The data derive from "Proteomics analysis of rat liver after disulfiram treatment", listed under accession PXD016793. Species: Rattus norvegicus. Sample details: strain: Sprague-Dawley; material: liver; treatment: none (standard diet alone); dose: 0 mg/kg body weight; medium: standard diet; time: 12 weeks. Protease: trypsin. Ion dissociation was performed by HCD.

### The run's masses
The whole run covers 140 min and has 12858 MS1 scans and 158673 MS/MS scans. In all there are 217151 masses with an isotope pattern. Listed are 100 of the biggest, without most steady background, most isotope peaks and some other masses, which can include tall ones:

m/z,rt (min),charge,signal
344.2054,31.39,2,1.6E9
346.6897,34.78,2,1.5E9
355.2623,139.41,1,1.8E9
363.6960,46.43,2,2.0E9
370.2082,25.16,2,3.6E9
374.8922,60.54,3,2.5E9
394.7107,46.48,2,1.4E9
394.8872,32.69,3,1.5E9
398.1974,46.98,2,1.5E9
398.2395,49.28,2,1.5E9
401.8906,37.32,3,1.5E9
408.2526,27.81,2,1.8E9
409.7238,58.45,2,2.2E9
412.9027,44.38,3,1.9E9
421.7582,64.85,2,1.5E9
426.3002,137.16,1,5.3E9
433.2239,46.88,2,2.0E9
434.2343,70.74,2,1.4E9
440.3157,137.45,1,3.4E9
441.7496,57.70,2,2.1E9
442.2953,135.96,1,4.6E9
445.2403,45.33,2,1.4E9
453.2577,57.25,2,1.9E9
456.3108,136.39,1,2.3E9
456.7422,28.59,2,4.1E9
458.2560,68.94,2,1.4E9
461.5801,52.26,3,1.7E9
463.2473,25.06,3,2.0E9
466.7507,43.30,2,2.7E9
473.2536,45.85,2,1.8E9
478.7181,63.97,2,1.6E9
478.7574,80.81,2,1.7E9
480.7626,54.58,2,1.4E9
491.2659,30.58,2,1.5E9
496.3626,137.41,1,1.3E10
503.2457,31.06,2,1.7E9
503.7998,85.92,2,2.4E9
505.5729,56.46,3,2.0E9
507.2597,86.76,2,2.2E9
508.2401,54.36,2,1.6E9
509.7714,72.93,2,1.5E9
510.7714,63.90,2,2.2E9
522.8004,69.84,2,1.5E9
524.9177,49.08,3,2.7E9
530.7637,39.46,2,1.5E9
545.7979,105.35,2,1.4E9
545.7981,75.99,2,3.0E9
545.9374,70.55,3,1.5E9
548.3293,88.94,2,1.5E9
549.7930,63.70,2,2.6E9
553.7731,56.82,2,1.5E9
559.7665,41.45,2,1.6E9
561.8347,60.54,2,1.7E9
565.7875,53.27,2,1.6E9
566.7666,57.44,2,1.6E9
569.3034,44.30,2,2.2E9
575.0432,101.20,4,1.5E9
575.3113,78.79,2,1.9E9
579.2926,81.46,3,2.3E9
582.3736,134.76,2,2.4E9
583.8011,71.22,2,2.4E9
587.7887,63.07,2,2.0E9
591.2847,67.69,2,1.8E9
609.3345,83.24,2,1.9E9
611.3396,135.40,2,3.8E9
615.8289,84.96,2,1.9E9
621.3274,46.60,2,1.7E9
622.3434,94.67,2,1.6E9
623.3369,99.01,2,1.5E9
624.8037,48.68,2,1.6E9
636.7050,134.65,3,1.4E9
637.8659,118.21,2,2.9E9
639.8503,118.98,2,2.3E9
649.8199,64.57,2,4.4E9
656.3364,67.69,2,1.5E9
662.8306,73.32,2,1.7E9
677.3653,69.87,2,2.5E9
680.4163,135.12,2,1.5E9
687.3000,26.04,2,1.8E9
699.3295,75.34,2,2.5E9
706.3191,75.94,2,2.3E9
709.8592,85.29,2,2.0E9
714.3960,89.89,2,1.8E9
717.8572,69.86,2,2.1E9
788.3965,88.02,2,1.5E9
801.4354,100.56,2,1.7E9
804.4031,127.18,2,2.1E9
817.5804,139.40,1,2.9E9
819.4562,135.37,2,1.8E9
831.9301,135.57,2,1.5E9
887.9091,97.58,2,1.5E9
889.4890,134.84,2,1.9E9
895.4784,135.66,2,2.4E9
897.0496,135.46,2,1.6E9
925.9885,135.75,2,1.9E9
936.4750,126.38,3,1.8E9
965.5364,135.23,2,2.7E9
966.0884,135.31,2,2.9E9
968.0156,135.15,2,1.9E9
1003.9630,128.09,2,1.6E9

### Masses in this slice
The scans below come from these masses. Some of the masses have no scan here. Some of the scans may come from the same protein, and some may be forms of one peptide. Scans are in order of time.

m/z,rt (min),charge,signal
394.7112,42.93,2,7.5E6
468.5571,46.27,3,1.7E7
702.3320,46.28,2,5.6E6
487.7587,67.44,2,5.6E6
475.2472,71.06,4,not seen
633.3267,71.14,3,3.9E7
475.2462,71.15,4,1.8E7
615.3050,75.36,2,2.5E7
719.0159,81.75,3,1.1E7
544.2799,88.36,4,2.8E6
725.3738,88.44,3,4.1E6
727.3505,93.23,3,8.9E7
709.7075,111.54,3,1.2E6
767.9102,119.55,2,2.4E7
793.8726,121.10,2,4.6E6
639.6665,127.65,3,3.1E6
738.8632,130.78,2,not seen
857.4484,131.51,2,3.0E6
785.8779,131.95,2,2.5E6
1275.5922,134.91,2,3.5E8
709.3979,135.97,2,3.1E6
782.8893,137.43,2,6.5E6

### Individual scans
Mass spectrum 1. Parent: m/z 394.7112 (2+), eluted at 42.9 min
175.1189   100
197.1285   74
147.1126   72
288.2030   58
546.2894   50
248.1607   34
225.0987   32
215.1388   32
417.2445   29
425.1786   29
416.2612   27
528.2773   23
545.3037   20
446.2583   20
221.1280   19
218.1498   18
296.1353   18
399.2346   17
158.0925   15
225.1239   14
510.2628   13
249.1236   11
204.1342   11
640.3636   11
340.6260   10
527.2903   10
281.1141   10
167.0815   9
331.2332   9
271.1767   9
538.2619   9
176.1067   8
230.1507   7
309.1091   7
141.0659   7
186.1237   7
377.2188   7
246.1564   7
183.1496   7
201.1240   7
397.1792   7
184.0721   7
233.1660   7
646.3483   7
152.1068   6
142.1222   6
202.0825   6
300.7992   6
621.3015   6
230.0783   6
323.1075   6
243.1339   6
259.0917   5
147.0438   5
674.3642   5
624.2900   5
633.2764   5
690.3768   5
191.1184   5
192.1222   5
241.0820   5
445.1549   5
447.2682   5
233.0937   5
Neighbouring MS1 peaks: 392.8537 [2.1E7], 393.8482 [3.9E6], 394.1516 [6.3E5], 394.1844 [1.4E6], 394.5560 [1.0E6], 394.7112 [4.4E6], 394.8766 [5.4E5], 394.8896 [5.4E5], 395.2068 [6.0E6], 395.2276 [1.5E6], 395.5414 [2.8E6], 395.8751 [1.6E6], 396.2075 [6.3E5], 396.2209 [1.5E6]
Assigned peaks: 147.1126 = y1, 218.1498 = y2, 331.2332 = y3, 446.2583 = y4, 674.3642 = y6, 230.0783 = b2, 201.1240 = y2-NH3, 624.2900 = b6-H2O, 202.0825 = a2
Candidate sequences:
1) NDIDLAK: very likely, 90%
Looks chimeric with: SHAELTEQIR (3+), giving 175.1189 = y1, 225.0987 = b2, 288.2030 = y2, 296.1353 = b3, 416.2612 = y3, 425.1786 = b4, 538.2619 = b5, 545.3037 = y4, 646.3483 = y5

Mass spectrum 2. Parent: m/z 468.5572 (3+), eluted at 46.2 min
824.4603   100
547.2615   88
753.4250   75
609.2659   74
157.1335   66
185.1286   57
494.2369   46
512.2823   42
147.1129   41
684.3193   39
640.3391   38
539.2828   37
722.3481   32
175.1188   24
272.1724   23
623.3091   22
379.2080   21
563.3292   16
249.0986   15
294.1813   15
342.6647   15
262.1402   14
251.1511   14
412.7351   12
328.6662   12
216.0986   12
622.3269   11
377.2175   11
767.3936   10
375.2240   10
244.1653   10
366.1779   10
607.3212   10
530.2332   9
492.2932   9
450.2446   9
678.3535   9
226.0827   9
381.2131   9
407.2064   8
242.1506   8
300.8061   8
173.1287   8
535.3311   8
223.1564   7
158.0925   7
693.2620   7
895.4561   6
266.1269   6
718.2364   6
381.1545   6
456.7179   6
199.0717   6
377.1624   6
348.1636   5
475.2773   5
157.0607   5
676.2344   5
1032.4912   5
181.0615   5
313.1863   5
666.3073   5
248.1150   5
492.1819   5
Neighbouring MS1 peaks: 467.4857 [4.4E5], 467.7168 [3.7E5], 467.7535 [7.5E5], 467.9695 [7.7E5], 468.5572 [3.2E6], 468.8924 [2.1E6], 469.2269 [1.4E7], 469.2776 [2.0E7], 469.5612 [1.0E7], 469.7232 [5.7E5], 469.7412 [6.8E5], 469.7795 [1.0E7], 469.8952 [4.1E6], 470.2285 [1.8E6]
Assigned peaks: 147.1129 = y1, 294.1813 = y2, 381.2131 = y3, 539.2828 = y5, 767.3936 = y7, 895.4561 = y8, 226.0827 = b2-H2O, 492.1819 = b4-NH3, 216.0986 = a2
Candidate sequences:
1) NEQHQDLASSFK: very likely, 90%
Looks chimeric with: IAIQHLDK (2+), giving 185.1286 = b2, 262.1402 = y2, 375.2240 = y3, 512.2823 = y4, 563.3292 = b5, 640.3391 = y5, 753.4250 = y6, 824.4603 = y7

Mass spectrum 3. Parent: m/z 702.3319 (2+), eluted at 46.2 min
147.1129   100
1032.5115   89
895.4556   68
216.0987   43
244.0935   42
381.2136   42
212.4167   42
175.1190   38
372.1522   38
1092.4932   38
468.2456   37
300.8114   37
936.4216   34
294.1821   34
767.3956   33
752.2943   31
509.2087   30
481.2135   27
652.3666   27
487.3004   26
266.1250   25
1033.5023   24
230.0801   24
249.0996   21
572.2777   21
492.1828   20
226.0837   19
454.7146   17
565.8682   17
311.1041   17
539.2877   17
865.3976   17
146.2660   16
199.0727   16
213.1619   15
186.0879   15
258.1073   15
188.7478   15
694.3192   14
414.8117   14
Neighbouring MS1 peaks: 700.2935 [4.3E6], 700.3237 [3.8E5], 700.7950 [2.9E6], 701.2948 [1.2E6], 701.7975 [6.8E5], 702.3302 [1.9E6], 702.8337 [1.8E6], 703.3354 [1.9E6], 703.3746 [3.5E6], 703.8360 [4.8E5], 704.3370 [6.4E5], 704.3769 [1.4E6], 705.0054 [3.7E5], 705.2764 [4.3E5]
Same neutral mass as scan 2, in a different charge state and at about the same time. Recurring here: that scan's y1, y2, y3, y5, y7 and y8.
Assigned peaks: 147.1129 = y1, 294.1821 = y2, 381.2136 = y3, 468.2456 = y4, 539.2877 = y5, 652.3666 = y6, 767.3956 = y7, 895.4556 = y8, 1032.5115 = y9, 244.0935 = b2, 372.1522 = b3, 509.2087 = b4, 752.2943 = b6, 936.4216 = b8, 572.2777 = y10-NH3 2+, 226.0837 = b2-H2O, 492.1828 = b4-NH3, 216.0987 = a2, 481.2135 = a4, 258.1073 = internal-EQ, 266.1250 = internal-QH
Candidate sequences:
1) NEQHQDLASSFK: near certain, 99%

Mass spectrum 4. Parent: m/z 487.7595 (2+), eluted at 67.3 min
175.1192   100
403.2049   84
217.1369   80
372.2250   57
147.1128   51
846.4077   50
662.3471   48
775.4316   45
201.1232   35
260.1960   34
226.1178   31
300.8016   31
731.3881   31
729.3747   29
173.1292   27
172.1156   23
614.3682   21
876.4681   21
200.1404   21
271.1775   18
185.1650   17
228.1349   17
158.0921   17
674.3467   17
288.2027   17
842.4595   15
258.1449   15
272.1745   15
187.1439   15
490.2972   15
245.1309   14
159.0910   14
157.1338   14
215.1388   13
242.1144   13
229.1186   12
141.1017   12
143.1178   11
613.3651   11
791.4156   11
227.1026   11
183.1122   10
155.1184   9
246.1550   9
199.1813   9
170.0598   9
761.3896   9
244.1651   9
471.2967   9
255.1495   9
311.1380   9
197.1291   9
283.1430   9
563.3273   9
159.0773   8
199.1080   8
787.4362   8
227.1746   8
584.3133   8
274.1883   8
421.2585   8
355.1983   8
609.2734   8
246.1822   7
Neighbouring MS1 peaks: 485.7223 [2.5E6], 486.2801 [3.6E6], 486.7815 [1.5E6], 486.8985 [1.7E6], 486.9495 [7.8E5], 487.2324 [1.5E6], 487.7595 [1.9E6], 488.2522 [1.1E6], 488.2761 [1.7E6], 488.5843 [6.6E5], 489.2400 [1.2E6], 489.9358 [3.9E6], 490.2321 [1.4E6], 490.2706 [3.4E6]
Assigned peaks: 175.1192 = y1, 274.1883 = y2, 421.2585 = y3, 584.3133 = y4, 731.3881 = y5, 846.4077 = y6, 158.0921 = y1-NH3, 226.1178 = b2-H2O, 227.1026 = b2-NH3
Candidate sequences:
1) KDFYFVR: near certain, 99%

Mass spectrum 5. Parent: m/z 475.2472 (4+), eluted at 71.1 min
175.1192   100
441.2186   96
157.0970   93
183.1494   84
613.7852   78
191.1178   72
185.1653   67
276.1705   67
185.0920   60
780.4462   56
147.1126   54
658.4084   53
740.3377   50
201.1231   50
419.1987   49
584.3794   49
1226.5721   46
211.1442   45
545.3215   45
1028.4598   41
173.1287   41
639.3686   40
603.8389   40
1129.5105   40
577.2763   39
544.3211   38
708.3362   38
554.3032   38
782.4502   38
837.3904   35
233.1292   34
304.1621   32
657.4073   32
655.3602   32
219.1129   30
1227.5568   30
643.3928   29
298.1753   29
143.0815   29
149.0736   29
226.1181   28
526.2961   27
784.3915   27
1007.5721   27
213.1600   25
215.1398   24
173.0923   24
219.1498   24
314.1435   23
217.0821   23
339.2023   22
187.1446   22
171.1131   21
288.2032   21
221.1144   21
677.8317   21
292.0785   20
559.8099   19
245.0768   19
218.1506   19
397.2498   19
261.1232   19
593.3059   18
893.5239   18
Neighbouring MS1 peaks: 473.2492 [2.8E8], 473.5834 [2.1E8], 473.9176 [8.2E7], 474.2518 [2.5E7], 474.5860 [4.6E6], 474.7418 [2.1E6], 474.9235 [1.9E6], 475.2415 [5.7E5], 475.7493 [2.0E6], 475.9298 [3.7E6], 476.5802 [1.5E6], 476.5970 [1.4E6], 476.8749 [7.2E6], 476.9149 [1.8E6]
Assigned peaks: 175.1192 = y1, 304.1621 = y2, 441.2186 = y3, 221.1144 = y3 2+, 554.3032 = y4, 655.3602 = y5, 784.3915 = y6, 1028.4598 = y8, 1129.5105 = y9, 1226.5721 = y10, 613.7852 = y10 2+, 677.8317 = y11 2+, 185.0920 = b2, 298.1753 = b3, 397.2498 = b4, 544.3211 = b5, 526.2961 = b5-H2O, 157.0970 = a2
Candidate sequences:
1) SPIVFKPTDEETIHER: near certain, 99%

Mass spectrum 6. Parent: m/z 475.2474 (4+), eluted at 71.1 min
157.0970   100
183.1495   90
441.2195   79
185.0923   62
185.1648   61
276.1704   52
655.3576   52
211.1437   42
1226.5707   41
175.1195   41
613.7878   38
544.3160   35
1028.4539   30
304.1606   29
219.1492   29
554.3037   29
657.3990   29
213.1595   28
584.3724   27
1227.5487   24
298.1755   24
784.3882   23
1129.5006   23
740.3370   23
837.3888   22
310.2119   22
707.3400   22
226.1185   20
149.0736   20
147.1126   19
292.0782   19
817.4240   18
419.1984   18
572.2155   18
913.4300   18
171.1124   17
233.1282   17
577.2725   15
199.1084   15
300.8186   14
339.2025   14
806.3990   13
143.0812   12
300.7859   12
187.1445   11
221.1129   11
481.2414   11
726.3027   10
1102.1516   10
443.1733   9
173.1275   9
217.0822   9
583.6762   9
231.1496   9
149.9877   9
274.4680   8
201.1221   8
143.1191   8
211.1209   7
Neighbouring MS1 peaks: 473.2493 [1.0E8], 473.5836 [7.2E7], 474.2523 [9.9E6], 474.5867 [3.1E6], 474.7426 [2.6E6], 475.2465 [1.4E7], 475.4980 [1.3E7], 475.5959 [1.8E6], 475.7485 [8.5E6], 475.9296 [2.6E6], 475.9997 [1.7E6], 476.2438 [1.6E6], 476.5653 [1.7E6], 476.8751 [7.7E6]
Same precursor as scan 5 and at about the same time. Shared peaks include scan 5's y3 2+, y4, y5, y6, y8, y9, y10 and y10 2+.
Assigned peaks: 175.1195 = y1, 304.1606 = y2, 441.2195 = y3, 221.1129 = y3 2+, 554.3037 = y4, 655.3576 = y5, 784.3882 = y6, 913.4300 = y7, 1028.4539 = y8, 1129.5006 = y9, 1226.5707 = y10, 613.7878 = y10 2+, 185.0923 = b2, 298.1755 = b3, 544.3160 = b5, 157.0970 = a2, 171.1124 = internal-PT-CO, 183.1495 = internal-PI-CO, 185.1648 = internal-IV-CO, 199.1084 = internal-PT, 211.1437 = internal-PI, 213.1595 = internal-IV, 217.0822 = internal-TD, 276.1704 = internal-FK, 310.2119 = internal-PIV, 443.1733 = internal-PTDE, 481.2414 = internal-ETIH, 572.2155 = internal-PTDEE
Candidate sequences:
1) SPIVFKPTDEETIHER: near certain, 99%

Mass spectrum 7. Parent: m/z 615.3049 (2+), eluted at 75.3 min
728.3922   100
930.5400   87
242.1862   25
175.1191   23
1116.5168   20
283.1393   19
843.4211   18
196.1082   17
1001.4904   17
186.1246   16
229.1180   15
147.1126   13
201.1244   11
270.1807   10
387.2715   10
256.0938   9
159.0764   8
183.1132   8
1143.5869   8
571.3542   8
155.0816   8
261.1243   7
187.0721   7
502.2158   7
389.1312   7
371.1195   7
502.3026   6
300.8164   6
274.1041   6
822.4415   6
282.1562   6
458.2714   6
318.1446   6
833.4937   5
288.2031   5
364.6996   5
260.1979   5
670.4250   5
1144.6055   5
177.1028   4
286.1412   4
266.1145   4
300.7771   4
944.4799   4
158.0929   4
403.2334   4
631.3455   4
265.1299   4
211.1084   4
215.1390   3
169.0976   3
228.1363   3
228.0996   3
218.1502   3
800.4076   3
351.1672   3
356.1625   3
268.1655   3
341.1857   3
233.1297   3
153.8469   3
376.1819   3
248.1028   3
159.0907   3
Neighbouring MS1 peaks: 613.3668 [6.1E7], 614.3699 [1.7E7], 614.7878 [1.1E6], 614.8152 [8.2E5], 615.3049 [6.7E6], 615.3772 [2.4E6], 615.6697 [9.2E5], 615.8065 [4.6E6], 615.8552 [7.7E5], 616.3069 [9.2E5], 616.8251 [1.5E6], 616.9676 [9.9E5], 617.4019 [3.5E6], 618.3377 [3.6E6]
Assigned peaks: no assignments
Candidate sequences: not identified

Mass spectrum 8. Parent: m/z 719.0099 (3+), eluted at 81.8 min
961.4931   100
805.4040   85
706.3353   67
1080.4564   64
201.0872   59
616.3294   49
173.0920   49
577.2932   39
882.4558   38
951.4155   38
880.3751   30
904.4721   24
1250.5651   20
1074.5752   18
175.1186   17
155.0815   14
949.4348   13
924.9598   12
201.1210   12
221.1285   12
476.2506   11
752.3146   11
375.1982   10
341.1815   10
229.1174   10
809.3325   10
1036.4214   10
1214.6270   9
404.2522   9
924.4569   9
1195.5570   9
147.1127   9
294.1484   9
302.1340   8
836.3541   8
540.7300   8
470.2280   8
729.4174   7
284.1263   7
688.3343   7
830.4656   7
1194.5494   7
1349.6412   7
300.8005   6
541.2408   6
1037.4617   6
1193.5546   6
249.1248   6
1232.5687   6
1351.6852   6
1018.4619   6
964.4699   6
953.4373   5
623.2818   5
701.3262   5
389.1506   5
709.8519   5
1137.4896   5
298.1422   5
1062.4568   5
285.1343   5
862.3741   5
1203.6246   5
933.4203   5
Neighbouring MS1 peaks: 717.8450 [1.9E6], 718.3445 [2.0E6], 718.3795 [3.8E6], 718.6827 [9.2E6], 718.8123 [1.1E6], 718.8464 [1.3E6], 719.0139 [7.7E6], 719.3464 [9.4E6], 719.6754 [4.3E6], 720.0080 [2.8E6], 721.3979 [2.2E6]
Assigned peaks: 175.1186 = y1, 375.1982 = y3, 476.2506 = y4, 577.2932 = y5, 706.3353 = y6, 805.4040 = y7, 904.4721 = y8, 961.4931 = y9, 1074.5752 = y10, 1203.6246 = y11, 623.2818 = b6, 752.3146 = b7, 809.3325 = b8, 880.3751 = b9, 951.4155 = b10, 1080.4564 = b11, 540.7300 = b11 2+, 1193.5546 = b12, 1250.5651 = b13, 1349.6412 = b14, 862.3741 = b9-H2O, 1062.4568 = b11-H2O, 155.0815 = internal-TA-H2O, 173.0920 = internal-TA, 201.0872 = internal-AE, 201.1210 = internal-VE-CO, 229.1174 = internal-VE, 284.1263 = internal-TAE-H2O, 302.1340 = internal-TAE, 1194.5494 = b12 isotope, 1195.5570 = b12 2nd isotope
Candidate sequences:
1) GIGHEEEGAAEIGVVETTAER at M+1: very likely, 90%

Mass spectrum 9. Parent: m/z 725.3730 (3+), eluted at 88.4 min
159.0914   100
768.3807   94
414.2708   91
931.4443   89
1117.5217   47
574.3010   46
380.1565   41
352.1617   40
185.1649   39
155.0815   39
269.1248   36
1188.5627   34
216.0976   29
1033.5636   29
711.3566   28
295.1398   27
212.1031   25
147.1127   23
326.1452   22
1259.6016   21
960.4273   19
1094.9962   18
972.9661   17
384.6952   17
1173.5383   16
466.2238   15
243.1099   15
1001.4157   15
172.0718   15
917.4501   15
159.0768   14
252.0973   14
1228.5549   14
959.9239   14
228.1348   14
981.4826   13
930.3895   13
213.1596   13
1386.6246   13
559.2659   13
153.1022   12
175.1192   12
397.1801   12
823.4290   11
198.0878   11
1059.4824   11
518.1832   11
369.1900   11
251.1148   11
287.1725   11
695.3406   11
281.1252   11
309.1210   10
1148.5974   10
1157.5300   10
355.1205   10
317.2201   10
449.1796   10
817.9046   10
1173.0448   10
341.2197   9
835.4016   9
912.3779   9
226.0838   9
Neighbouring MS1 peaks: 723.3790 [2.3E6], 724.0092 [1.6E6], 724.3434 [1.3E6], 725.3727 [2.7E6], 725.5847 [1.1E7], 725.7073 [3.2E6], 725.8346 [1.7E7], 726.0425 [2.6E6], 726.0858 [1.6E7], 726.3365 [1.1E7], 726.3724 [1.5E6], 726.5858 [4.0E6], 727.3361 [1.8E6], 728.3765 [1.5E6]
Assigned peaks: 175.1192 = y1, 695.3406 = y5, 823.4290 = y6, 1033.5636 = y8, 1148.5974 = y9, 817.9046 = y12 2+, 917.4501 = y14 2+, 981.4826 = y15 2+, 213.1596 = b2, 341.2197 = b3, 972.9661 = y15-NH3 2+, 185.1649 = a2, 159.0914 = Imm-W
Candidate sequences:
1) LVQAQYWHDPIKEEVYR: near certain, 99%
Looks chimeric with: GPNGASAGVAAQHSQC(cam)FAAWYGHC(cam)PGLK (4+), giving 147.1127 = y1, 155.0815 = b2, 269.1248 = b3, 317.2201 = y3, 326.1452 = b4, 414.2708 = y4, 574.3010 = y5, 768.3807 = y7, 931.4443 = y8, 1117.5217 = y9, 1188.5627 = y10, 1259.6016 = y11

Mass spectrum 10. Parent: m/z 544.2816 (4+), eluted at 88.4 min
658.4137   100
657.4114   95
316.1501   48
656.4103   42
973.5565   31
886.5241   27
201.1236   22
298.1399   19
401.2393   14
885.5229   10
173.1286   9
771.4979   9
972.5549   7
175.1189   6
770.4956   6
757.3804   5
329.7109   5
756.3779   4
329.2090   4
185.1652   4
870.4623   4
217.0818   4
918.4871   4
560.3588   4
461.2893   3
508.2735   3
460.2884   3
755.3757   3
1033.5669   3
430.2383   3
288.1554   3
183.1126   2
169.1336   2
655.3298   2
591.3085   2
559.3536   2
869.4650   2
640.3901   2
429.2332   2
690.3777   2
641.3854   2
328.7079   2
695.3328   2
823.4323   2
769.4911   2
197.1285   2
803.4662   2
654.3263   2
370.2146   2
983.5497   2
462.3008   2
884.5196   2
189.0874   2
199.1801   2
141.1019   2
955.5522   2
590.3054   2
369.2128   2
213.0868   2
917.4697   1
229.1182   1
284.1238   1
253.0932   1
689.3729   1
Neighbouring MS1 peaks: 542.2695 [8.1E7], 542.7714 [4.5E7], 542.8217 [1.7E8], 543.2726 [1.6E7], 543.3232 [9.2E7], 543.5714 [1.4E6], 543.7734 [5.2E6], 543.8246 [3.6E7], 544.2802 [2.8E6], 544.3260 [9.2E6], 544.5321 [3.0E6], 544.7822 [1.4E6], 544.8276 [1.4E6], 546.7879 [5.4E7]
Same neutral mass as scan 9, in a different charge state and at about the same time. Recurring here: scan 9's y1, y5, y6 and y8.
Assigned peaks: 175.1189 = y1, 695.3328 = y5, 823.4323 = y6, 1033.5669 = y8, 918.4871 = y7-H2O, 508.2735 = y8-H2O 2+, 185.1652 = a2
Candidate sequences:
1) LVQAQYWHDPIKEEVYR: very likely, 90%
Looks chimeric with: ISDIPVTAIR (2+), giving 201.1236 = b2, 316.1501 = b3, 429.2332 = b4, 460.2884 = y4, 559.3536 = y5, 656.4103 = y6, 769.4911 = y7, 884.5196 = y8

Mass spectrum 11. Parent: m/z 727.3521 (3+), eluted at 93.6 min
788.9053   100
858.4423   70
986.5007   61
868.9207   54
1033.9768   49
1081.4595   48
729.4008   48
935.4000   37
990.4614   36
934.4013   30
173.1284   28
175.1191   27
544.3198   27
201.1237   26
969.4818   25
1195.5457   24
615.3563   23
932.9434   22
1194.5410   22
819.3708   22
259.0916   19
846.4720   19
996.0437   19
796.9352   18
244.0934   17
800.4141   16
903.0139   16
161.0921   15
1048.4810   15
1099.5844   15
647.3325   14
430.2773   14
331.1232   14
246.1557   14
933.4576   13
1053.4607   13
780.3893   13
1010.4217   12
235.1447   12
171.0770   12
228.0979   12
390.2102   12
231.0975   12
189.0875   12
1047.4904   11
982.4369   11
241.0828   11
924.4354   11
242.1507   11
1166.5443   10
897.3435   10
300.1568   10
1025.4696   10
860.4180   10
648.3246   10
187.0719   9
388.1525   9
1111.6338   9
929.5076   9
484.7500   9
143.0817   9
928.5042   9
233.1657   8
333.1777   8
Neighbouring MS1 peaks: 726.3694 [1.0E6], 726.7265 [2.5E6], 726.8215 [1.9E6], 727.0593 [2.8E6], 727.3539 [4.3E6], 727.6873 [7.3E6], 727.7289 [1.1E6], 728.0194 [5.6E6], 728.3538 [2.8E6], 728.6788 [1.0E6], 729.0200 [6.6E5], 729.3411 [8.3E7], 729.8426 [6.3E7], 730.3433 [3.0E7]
Assigned peaks: no assignments
Candidate sequences: unidentified

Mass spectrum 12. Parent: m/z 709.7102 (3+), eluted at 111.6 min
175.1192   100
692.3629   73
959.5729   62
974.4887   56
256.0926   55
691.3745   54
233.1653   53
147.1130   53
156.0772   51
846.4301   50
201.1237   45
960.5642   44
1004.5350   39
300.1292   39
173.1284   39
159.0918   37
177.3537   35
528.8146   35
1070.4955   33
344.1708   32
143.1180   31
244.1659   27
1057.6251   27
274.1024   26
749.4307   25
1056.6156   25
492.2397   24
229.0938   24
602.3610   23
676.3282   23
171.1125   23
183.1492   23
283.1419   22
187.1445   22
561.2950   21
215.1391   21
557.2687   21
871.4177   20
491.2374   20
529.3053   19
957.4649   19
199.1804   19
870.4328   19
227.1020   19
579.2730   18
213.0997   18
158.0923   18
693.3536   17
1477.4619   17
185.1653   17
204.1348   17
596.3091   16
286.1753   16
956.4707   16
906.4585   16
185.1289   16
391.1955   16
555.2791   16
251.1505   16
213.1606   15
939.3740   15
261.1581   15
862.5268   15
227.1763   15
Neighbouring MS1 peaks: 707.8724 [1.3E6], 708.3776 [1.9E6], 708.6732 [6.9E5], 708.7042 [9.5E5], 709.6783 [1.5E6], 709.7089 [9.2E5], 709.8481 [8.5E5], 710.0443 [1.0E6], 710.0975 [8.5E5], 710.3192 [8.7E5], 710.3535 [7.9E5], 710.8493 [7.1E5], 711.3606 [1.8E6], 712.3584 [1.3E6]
Assigned peaks: 175.1192 = y1, 602.3610 = y5, 749.4307 = y6, 862.5268 = y7, 959.5729 = y8, 1056.6156 = y9, 528.8146 = y9 2+, 1070.4955 = b9, 158.0923 = y1-NH3, 1057.6251 = y9 isotope
Candidate sequences:
1) HFKENGIDEPPIFLISNR at M+1: very likely, 90%

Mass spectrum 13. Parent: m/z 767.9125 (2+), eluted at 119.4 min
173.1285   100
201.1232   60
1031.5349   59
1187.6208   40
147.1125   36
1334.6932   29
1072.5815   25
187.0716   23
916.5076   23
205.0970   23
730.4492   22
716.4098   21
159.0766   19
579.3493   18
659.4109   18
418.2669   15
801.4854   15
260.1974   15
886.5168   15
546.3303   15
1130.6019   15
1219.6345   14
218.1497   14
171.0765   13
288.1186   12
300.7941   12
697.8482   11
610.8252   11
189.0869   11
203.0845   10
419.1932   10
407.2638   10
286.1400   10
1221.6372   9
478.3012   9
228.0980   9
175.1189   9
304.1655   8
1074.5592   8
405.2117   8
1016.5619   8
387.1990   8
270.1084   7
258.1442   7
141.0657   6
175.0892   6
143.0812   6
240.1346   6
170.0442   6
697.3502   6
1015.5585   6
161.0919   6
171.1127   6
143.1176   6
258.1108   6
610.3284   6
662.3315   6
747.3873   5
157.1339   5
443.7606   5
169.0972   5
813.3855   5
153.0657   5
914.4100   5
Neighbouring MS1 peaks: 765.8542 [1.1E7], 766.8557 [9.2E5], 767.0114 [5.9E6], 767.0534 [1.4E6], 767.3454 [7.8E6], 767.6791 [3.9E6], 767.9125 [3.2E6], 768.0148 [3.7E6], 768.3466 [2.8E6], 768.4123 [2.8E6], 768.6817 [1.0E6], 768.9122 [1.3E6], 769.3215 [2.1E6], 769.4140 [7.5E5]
Assigned peaks: 147.1125 = y1, 218.1497 = y2, 418.2669 = y4, 546.3303 = y5, 659.4109 = y6, 730.4492 = y7, 801.4854 = y8, 916.5076 = y9, 1031.5349 = y10, 1130.6019 = y11, 1187.6208 = y12, 1334.6932 = y13, 201.1232 = b2, 405.2117 = b4, 387.1990 = b4-H2O, 173.1285 = a2, 143.0812 = internal-AA, 159.0766 = internal-DA-CO, 187.0716 = internal-DA, 205.0970 = internal-FG, 304.1655 = internal-VFG, 419.1932 = internal-FGVD
Candidate sequences:
1) TVFGVDDAALQSLAK: near certain, 99%

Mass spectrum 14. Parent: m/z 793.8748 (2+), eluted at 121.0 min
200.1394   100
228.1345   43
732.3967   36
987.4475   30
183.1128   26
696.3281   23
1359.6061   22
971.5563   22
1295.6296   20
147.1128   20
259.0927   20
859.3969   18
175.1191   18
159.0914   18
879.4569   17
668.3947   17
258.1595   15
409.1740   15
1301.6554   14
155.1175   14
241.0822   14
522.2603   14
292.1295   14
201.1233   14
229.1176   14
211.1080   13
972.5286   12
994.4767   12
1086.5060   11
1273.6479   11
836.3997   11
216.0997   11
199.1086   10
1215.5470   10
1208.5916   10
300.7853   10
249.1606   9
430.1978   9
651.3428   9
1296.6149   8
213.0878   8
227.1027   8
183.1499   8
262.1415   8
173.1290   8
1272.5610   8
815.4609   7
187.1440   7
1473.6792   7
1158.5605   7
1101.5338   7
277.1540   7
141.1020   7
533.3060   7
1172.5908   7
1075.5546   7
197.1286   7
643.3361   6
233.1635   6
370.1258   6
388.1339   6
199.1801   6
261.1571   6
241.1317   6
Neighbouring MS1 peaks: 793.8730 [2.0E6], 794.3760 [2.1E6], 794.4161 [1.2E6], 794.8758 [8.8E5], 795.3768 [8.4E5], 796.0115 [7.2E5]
Assigned peaks: 147.1128 = y1, 262.1415 = y2, 409.1740 = y3, 522.2603 = y4, 732.3967 = y6, 879.4569 = y7, 994.4767 = y8, 1272.5610 = y10, 1359.6061 = y11, 228.1345 = b2, 430.1978 = b4, 668.3947 = y6-CH4SO, 815.4609 = y7-CH4SO, 1208.5916 = y10-CH4SO, 211.1080 = b2-NH3, 200.1394 = a2
Candidate sequences:
1) NLSDYDFPILM(ox)DK: near certain, 99%

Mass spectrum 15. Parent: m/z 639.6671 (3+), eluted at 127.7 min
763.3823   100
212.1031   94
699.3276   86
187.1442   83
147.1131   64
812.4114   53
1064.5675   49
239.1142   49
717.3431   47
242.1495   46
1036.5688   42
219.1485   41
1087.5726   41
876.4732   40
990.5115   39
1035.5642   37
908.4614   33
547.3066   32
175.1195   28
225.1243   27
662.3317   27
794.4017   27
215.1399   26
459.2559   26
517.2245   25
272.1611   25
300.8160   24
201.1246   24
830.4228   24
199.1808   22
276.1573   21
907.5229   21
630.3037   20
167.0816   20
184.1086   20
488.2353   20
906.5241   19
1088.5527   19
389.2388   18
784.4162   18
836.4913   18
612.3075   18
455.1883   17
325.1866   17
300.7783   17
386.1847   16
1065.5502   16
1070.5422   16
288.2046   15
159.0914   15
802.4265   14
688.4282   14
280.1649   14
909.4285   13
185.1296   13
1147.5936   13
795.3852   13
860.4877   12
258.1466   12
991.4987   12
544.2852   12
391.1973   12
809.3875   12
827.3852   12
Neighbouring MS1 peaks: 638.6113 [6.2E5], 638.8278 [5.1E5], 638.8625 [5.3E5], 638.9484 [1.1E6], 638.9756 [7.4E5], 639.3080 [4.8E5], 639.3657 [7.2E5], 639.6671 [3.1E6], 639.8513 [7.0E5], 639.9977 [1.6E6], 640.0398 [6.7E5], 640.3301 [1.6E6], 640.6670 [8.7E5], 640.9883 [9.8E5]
Assigned peaks: 147.1131 = y1, 276.1573 = y2, 389.2388 = y3, 547.3066 = y5, 662.3317 = y6, 763.3823 = y7, 876.4732 = y8, 990.5115 = y9, 1087.5726 = y10, 544.2852 = y10 2+, 239.1142 = b2, 386.1847 = b3, 517.2245 = b4, 630.3037 = b5, 717.3431 = b6, 830.4228 = b7, 258.1466 = y2-H2O, 1070.5422 = y10-NH3, 612.3075 = b5-H2O, 699.3276 = b6-H2O, 812.4114 = b7-H2O, 802.4265 = a7, 184.1086 = internal-PN-CO, 185.1296 = internal-AI, 187.1442 = internal-IT-CO, 201.1246 = internal-LS, 212.1031 = internal-PN, 215.1399 = internal-IT, 272.1611 = internal-SAI, 325.1866 = internal-LPN
Candidate sequences:
1) HTFMLSLPNITDSAIEK: near certain, 99%

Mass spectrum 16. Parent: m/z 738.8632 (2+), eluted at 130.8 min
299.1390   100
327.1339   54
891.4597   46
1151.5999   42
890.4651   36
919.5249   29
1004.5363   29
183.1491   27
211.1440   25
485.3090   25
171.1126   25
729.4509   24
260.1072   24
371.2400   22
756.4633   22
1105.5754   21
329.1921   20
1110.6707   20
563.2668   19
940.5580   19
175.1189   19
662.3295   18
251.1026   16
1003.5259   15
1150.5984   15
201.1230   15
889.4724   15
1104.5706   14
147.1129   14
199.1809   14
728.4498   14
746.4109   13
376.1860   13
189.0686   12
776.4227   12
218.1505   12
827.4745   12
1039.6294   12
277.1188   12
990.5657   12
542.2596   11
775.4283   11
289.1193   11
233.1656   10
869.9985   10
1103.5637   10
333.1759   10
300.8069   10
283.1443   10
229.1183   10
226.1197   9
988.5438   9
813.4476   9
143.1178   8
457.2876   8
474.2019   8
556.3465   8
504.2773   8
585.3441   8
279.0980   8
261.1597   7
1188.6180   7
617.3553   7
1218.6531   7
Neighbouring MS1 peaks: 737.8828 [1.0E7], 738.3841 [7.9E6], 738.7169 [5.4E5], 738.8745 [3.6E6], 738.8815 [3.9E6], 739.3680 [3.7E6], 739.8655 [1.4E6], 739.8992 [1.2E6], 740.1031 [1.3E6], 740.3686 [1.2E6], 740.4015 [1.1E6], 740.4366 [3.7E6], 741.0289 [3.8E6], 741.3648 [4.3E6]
Assigned peaks: 147.1129 = y1, 218.1505 = y2, 333.1759 = y3, 563.2668 = y5, 662.3295 = y6, 775.4283 = y7, 1003.5259 = y9, 1150.5984 = y10, 327.1339 = b2, 474.2019 = b3, 201.1230 = y2-NH3, 299.1390 = a2, 376.1860 = internal-FLD
Candidate sequences:
1) YYFLDIVTEDAK: very likely, 90%

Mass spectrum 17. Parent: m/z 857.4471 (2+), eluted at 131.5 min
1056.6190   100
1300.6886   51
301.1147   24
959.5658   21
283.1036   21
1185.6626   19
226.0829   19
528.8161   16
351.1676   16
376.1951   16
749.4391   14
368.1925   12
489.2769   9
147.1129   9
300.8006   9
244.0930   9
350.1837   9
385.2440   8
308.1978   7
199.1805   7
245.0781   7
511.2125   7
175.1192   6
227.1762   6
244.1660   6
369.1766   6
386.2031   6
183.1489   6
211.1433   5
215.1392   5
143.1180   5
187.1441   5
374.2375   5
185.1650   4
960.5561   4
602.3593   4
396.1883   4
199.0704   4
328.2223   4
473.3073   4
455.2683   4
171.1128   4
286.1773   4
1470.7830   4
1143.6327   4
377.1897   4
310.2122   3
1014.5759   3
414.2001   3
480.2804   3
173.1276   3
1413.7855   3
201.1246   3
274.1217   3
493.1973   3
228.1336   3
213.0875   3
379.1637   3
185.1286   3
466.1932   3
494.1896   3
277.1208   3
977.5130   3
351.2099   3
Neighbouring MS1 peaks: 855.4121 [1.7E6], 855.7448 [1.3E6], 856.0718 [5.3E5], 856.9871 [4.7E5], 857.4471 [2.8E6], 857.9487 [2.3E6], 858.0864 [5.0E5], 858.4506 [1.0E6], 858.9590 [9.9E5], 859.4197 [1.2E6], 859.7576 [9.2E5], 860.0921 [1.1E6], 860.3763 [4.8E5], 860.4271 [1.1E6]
Assigned peaks: 175.1192 = y1, 376.1951 = y3, 489.2769 = y4, 602.3593 = y5, 749.4391 = y6, 959.5658 = y8, 480.2804 = y8 2+, 1056.6190 = y9, 528.8161 = y9 2+, 1185.6626 = y10, 1300.6886 = y11, 1413.7855 = y12, 1470.7830 = y13, 244.0930 = b2, 301.1147 = b3, 414.2001 = b4, 226.0829 = b2-H2O, 283.1036 = b3-H2O, 396.1883 = b4-H2O, 511.2125 = b5-H2O, 386.2031 = a4, 143.1180 = internal-GI-CO, 171.1128 = internal-GI, 173.1276 = internal-IS-CO, 183.1489 = internal-PI-CO, 199.1805 = internal-LI-CO, 201.1246 = internal-IS, 211.1433 = internal-PI, 227.1762 = internal-LI, 245.0781 = internal-DE, 308.1978 = internal-PPI, 455.2683 = internal-PPIF
Candidate sequences:
1) ENGIDEPPIFLISNR: near certain, 99%

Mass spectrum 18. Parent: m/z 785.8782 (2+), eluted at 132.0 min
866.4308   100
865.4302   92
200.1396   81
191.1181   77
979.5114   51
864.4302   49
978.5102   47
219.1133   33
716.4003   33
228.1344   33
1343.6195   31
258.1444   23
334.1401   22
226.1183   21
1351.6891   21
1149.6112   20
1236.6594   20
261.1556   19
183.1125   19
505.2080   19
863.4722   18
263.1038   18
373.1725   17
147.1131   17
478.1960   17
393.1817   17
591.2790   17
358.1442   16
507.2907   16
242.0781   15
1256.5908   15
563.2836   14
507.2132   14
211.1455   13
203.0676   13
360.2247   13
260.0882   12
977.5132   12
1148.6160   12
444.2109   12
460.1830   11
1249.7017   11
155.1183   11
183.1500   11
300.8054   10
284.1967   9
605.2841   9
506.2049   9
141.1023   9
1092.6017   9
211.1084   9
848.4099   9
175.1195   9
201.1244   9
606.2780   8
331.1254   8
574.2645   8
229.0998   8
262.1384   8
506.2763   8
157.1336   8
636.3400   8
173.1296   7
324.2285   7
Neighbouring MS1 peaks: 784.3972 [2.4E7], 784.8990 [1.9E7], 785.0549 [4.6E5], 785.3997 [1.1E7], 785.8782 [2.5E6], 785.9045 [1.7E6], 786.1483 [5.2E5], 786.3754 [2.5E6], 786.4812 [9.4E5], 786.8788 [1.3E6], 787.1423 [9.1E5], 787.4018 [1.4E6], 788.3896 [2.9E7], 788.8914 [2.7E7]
Relative to scan 14, the neutral mass is about 15.99 Da lighter. Shared peaks include that scan's b2, y1 and y2. Moved by the same mass: scan 14's y3 to 393.1817, y6 to 716.4003, y7 to 863.4722, y10 to 1256.5908, y11 to 1343.6195.
Assigned peaks: 147.1131 = y1, 262.1384 = y2, 393.1817 = y3, 716.4003 = y6, 863.4722 = y7, 1256.5908 = y10, 1343.6195 = y11, 228.1344 = b2, 211.1084 = b2-NH3, 200.1396 = a2, 324.2285 = internal-PIL
Candidate sequences:
1) NLSDYDFPILMDK: near certain, 99%
Looks chimeric with: AFDSGIIPMEFVNK (2+), giving 219.1133 = b2, 261.1556 = y2, 334.1401 = b3, 360.2247 = y3, 478.1960 = b5, 507.2907 = y4, 591.2790 = b6, 636.3400 = y5, 864.4302 = y7, 977.5132 = y8

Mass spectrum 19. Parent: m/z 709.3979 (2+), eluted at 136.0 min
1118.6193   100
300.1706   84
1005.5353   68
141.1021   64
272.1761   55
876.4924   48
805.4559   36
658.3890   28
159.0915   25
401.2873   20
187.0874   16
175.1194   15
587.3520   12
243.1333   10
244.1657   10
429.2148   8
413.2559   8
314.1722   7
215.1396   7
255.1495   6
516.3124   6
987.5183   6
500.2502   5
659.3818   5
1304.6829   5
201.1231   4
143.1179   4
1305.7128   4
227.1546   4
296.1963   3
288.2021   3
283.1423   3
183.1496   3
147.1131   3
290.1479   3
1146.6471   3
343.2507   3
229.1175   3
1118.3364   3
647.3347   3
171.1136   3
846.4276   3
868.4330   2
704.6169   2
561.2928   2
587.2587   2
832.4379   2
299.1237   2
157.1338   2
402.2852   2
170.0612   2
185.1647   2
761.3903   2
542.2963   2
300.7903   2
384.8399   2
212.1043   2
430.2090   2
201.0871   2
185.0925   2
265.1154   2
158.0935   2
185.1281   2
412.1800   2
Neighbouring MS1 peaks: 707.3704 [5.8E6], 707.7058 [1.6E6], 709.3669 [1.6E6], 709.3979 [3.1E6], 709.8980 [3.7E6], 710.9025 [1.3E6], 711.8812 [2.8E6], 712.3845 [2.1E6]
Assigned peaks: 175.1194 = y1, 288.2021 = y2, 401.2873 = y3, 516.3124 = y4, 587.3520 = y5, 658.3890 = y6, 805.4559 = y7, 876.4924 = y8, 1005.5353 = y9, 1118.6193 = y10, 1304.6829 = y11, 300.1706 = b2, 413.2559 = b3, 542.2963 = b4, 158.0935 = y1-NH3, 987.5183 = y9-H2O, 272.1761 = a2, 201.0871 = internal-EA, 201.1231 = internal-DL-CO, 215.1396 = internal-LE-CO, 229.1175 = internal-DL, 243.1333 = internal-LE, 290.1479 = internal-AFA, 314.1722 = internal-LEA, 429.2148 = internal-WLE, 500.2502 = internal-WLEA, 159.0915 = Imm-W
Candidate sequences:
1) IWLEAFAADLLR: near certain, 99%

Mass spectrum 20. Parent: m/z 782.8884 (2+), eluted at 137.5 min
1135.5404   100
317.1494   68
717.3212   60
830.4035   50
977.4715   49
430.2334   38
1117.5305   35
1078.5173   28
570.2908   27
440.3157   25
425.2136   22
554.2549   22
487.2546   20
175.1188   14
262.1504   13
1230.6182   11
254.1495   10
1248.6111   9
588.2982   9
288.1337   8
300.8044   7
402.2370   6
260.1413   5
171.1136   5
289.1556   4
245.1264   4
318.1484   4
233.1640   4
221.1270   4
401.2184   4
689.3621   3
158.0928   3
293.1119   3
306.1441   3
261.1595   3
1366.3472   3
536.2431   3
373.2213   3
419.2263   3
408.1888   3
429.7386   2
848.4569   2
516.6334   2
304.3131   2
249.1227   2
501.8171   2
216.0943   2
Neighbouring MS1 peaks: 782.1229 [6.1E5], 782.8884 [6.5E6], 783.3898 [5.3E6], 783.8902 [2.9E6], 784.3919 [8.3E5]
Assigned peaks: 1078.5173 = y10, 1135.5404 = y11, 1248.6111 = y12, 216.0943 = b3, 317.1494 = b4, 430.2334 = b5, 487.2546 = b6, 1117.5305 = y11-H2O, 1230.6182 = y12-H2O, 402.2370 = a5, 171.1136 = internal-LG
Candidate sequences:
1) GGTTLGPGASKTC(cam)ETK: very likely, 90%

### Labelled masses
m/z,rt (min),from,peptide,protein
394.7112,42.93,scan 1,NDIDLAK,Interferon-gamma-inducible GTPase Ifgga1 protein (Q4V797)
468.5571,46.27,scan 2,NEQHQDLASSFK,Interferon-gamma-inducible GTPase Ifgga1 protein (Q4V797)
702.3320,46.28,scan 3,NEQHQDLASSFK,Interferon-gamma-inducible GTPase Ifgga1 protein (Q4V797)
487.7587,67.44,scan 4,KDFYFVR,Interferon-gamma-inducible GTPase Ifgga1 protein (Q4V797)
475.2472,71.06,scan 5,SPIVFKPTDEETIHER,Interferon-gamma-inducible GTPase Ifgga1 protein (Q4V797)
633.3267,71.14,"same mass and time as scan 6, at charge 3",SPIVFKPTDEETIHER,Interferon-gamma-inducible GTPase Ifgga1 protein (Q4V797)
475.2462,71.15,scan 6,SPIVFKPTDEETIHER,Interferon-gamma-inducible GTPase Ifgga1 protein (Q4V797)
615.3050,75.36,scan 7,unknown,-
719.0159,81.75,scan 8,GIGHEEEGAAEIGVVETTAER at M+1,a variant or close relative of Interferon-gamma-inducible GTPase Ifgga1 protein (Q4V797)
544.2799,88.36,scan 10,LVQAQYWHDPIKEEVYR,Ppt1
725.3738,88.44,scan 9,LVQAQYWHDPIKEEVYR,Ppt1
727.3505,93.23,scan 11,unknown,-
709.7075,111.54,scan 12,HFKENGIDEPPIFLISNR at M+1,Interferon-gamma-inducible GTPase Ifgga1 protein (Q4V797)
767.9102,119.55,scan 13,TVFGVDDAALQSLAK,Interferon-gamma-inducible GTPase Ifgga1 protein (Q4V797)
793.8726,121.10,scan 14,NLSDYDFPILM(ox)DK,Interferon-gamma-inducible GTPase Ifgga1 protein (Q4V797)
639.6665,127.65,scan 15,HTFMLSLPNITDSAIEK,Interferon-gamma-inducible GTPase Ifgga1 protein (Q4V797)
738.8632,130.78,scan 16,YYFLDIVTEDAK,a variant or close relative of Interferon-gamma-inducible GTPase Ifgga1 protein (Q4V797)
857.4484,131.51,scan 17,ENGIDEPPIFLISNR,Interferon-gamma-inducible GTPase Ifgga1 protein (Q4V797)
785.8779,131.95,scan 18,NLSDYDFPILMDK,Interferon-gamma-inducible GTPase Ifgga1 protein (Q4V797)
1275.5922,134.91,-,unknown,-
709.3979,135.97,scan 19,IWLEAFAADLLR,a variant or close relative of Interferon-gamma-inducible GTPase Ifgga1 protein (Q4V797)
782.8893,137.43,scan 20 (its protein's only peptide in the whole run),GGTTLGPGASKTC(cam)ETK,Ranbp3l (rests on one peptide)

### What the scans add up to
- Scans 1, 2, 3, 4, 5, 6, 8, 12, 13, 14, 15, 16, 17, 18 and 19: 12 peptides of Interferon-gamma-inducible GTPase Ifgga1 protein (RGD1309362, Q4V797) or of its close relatives.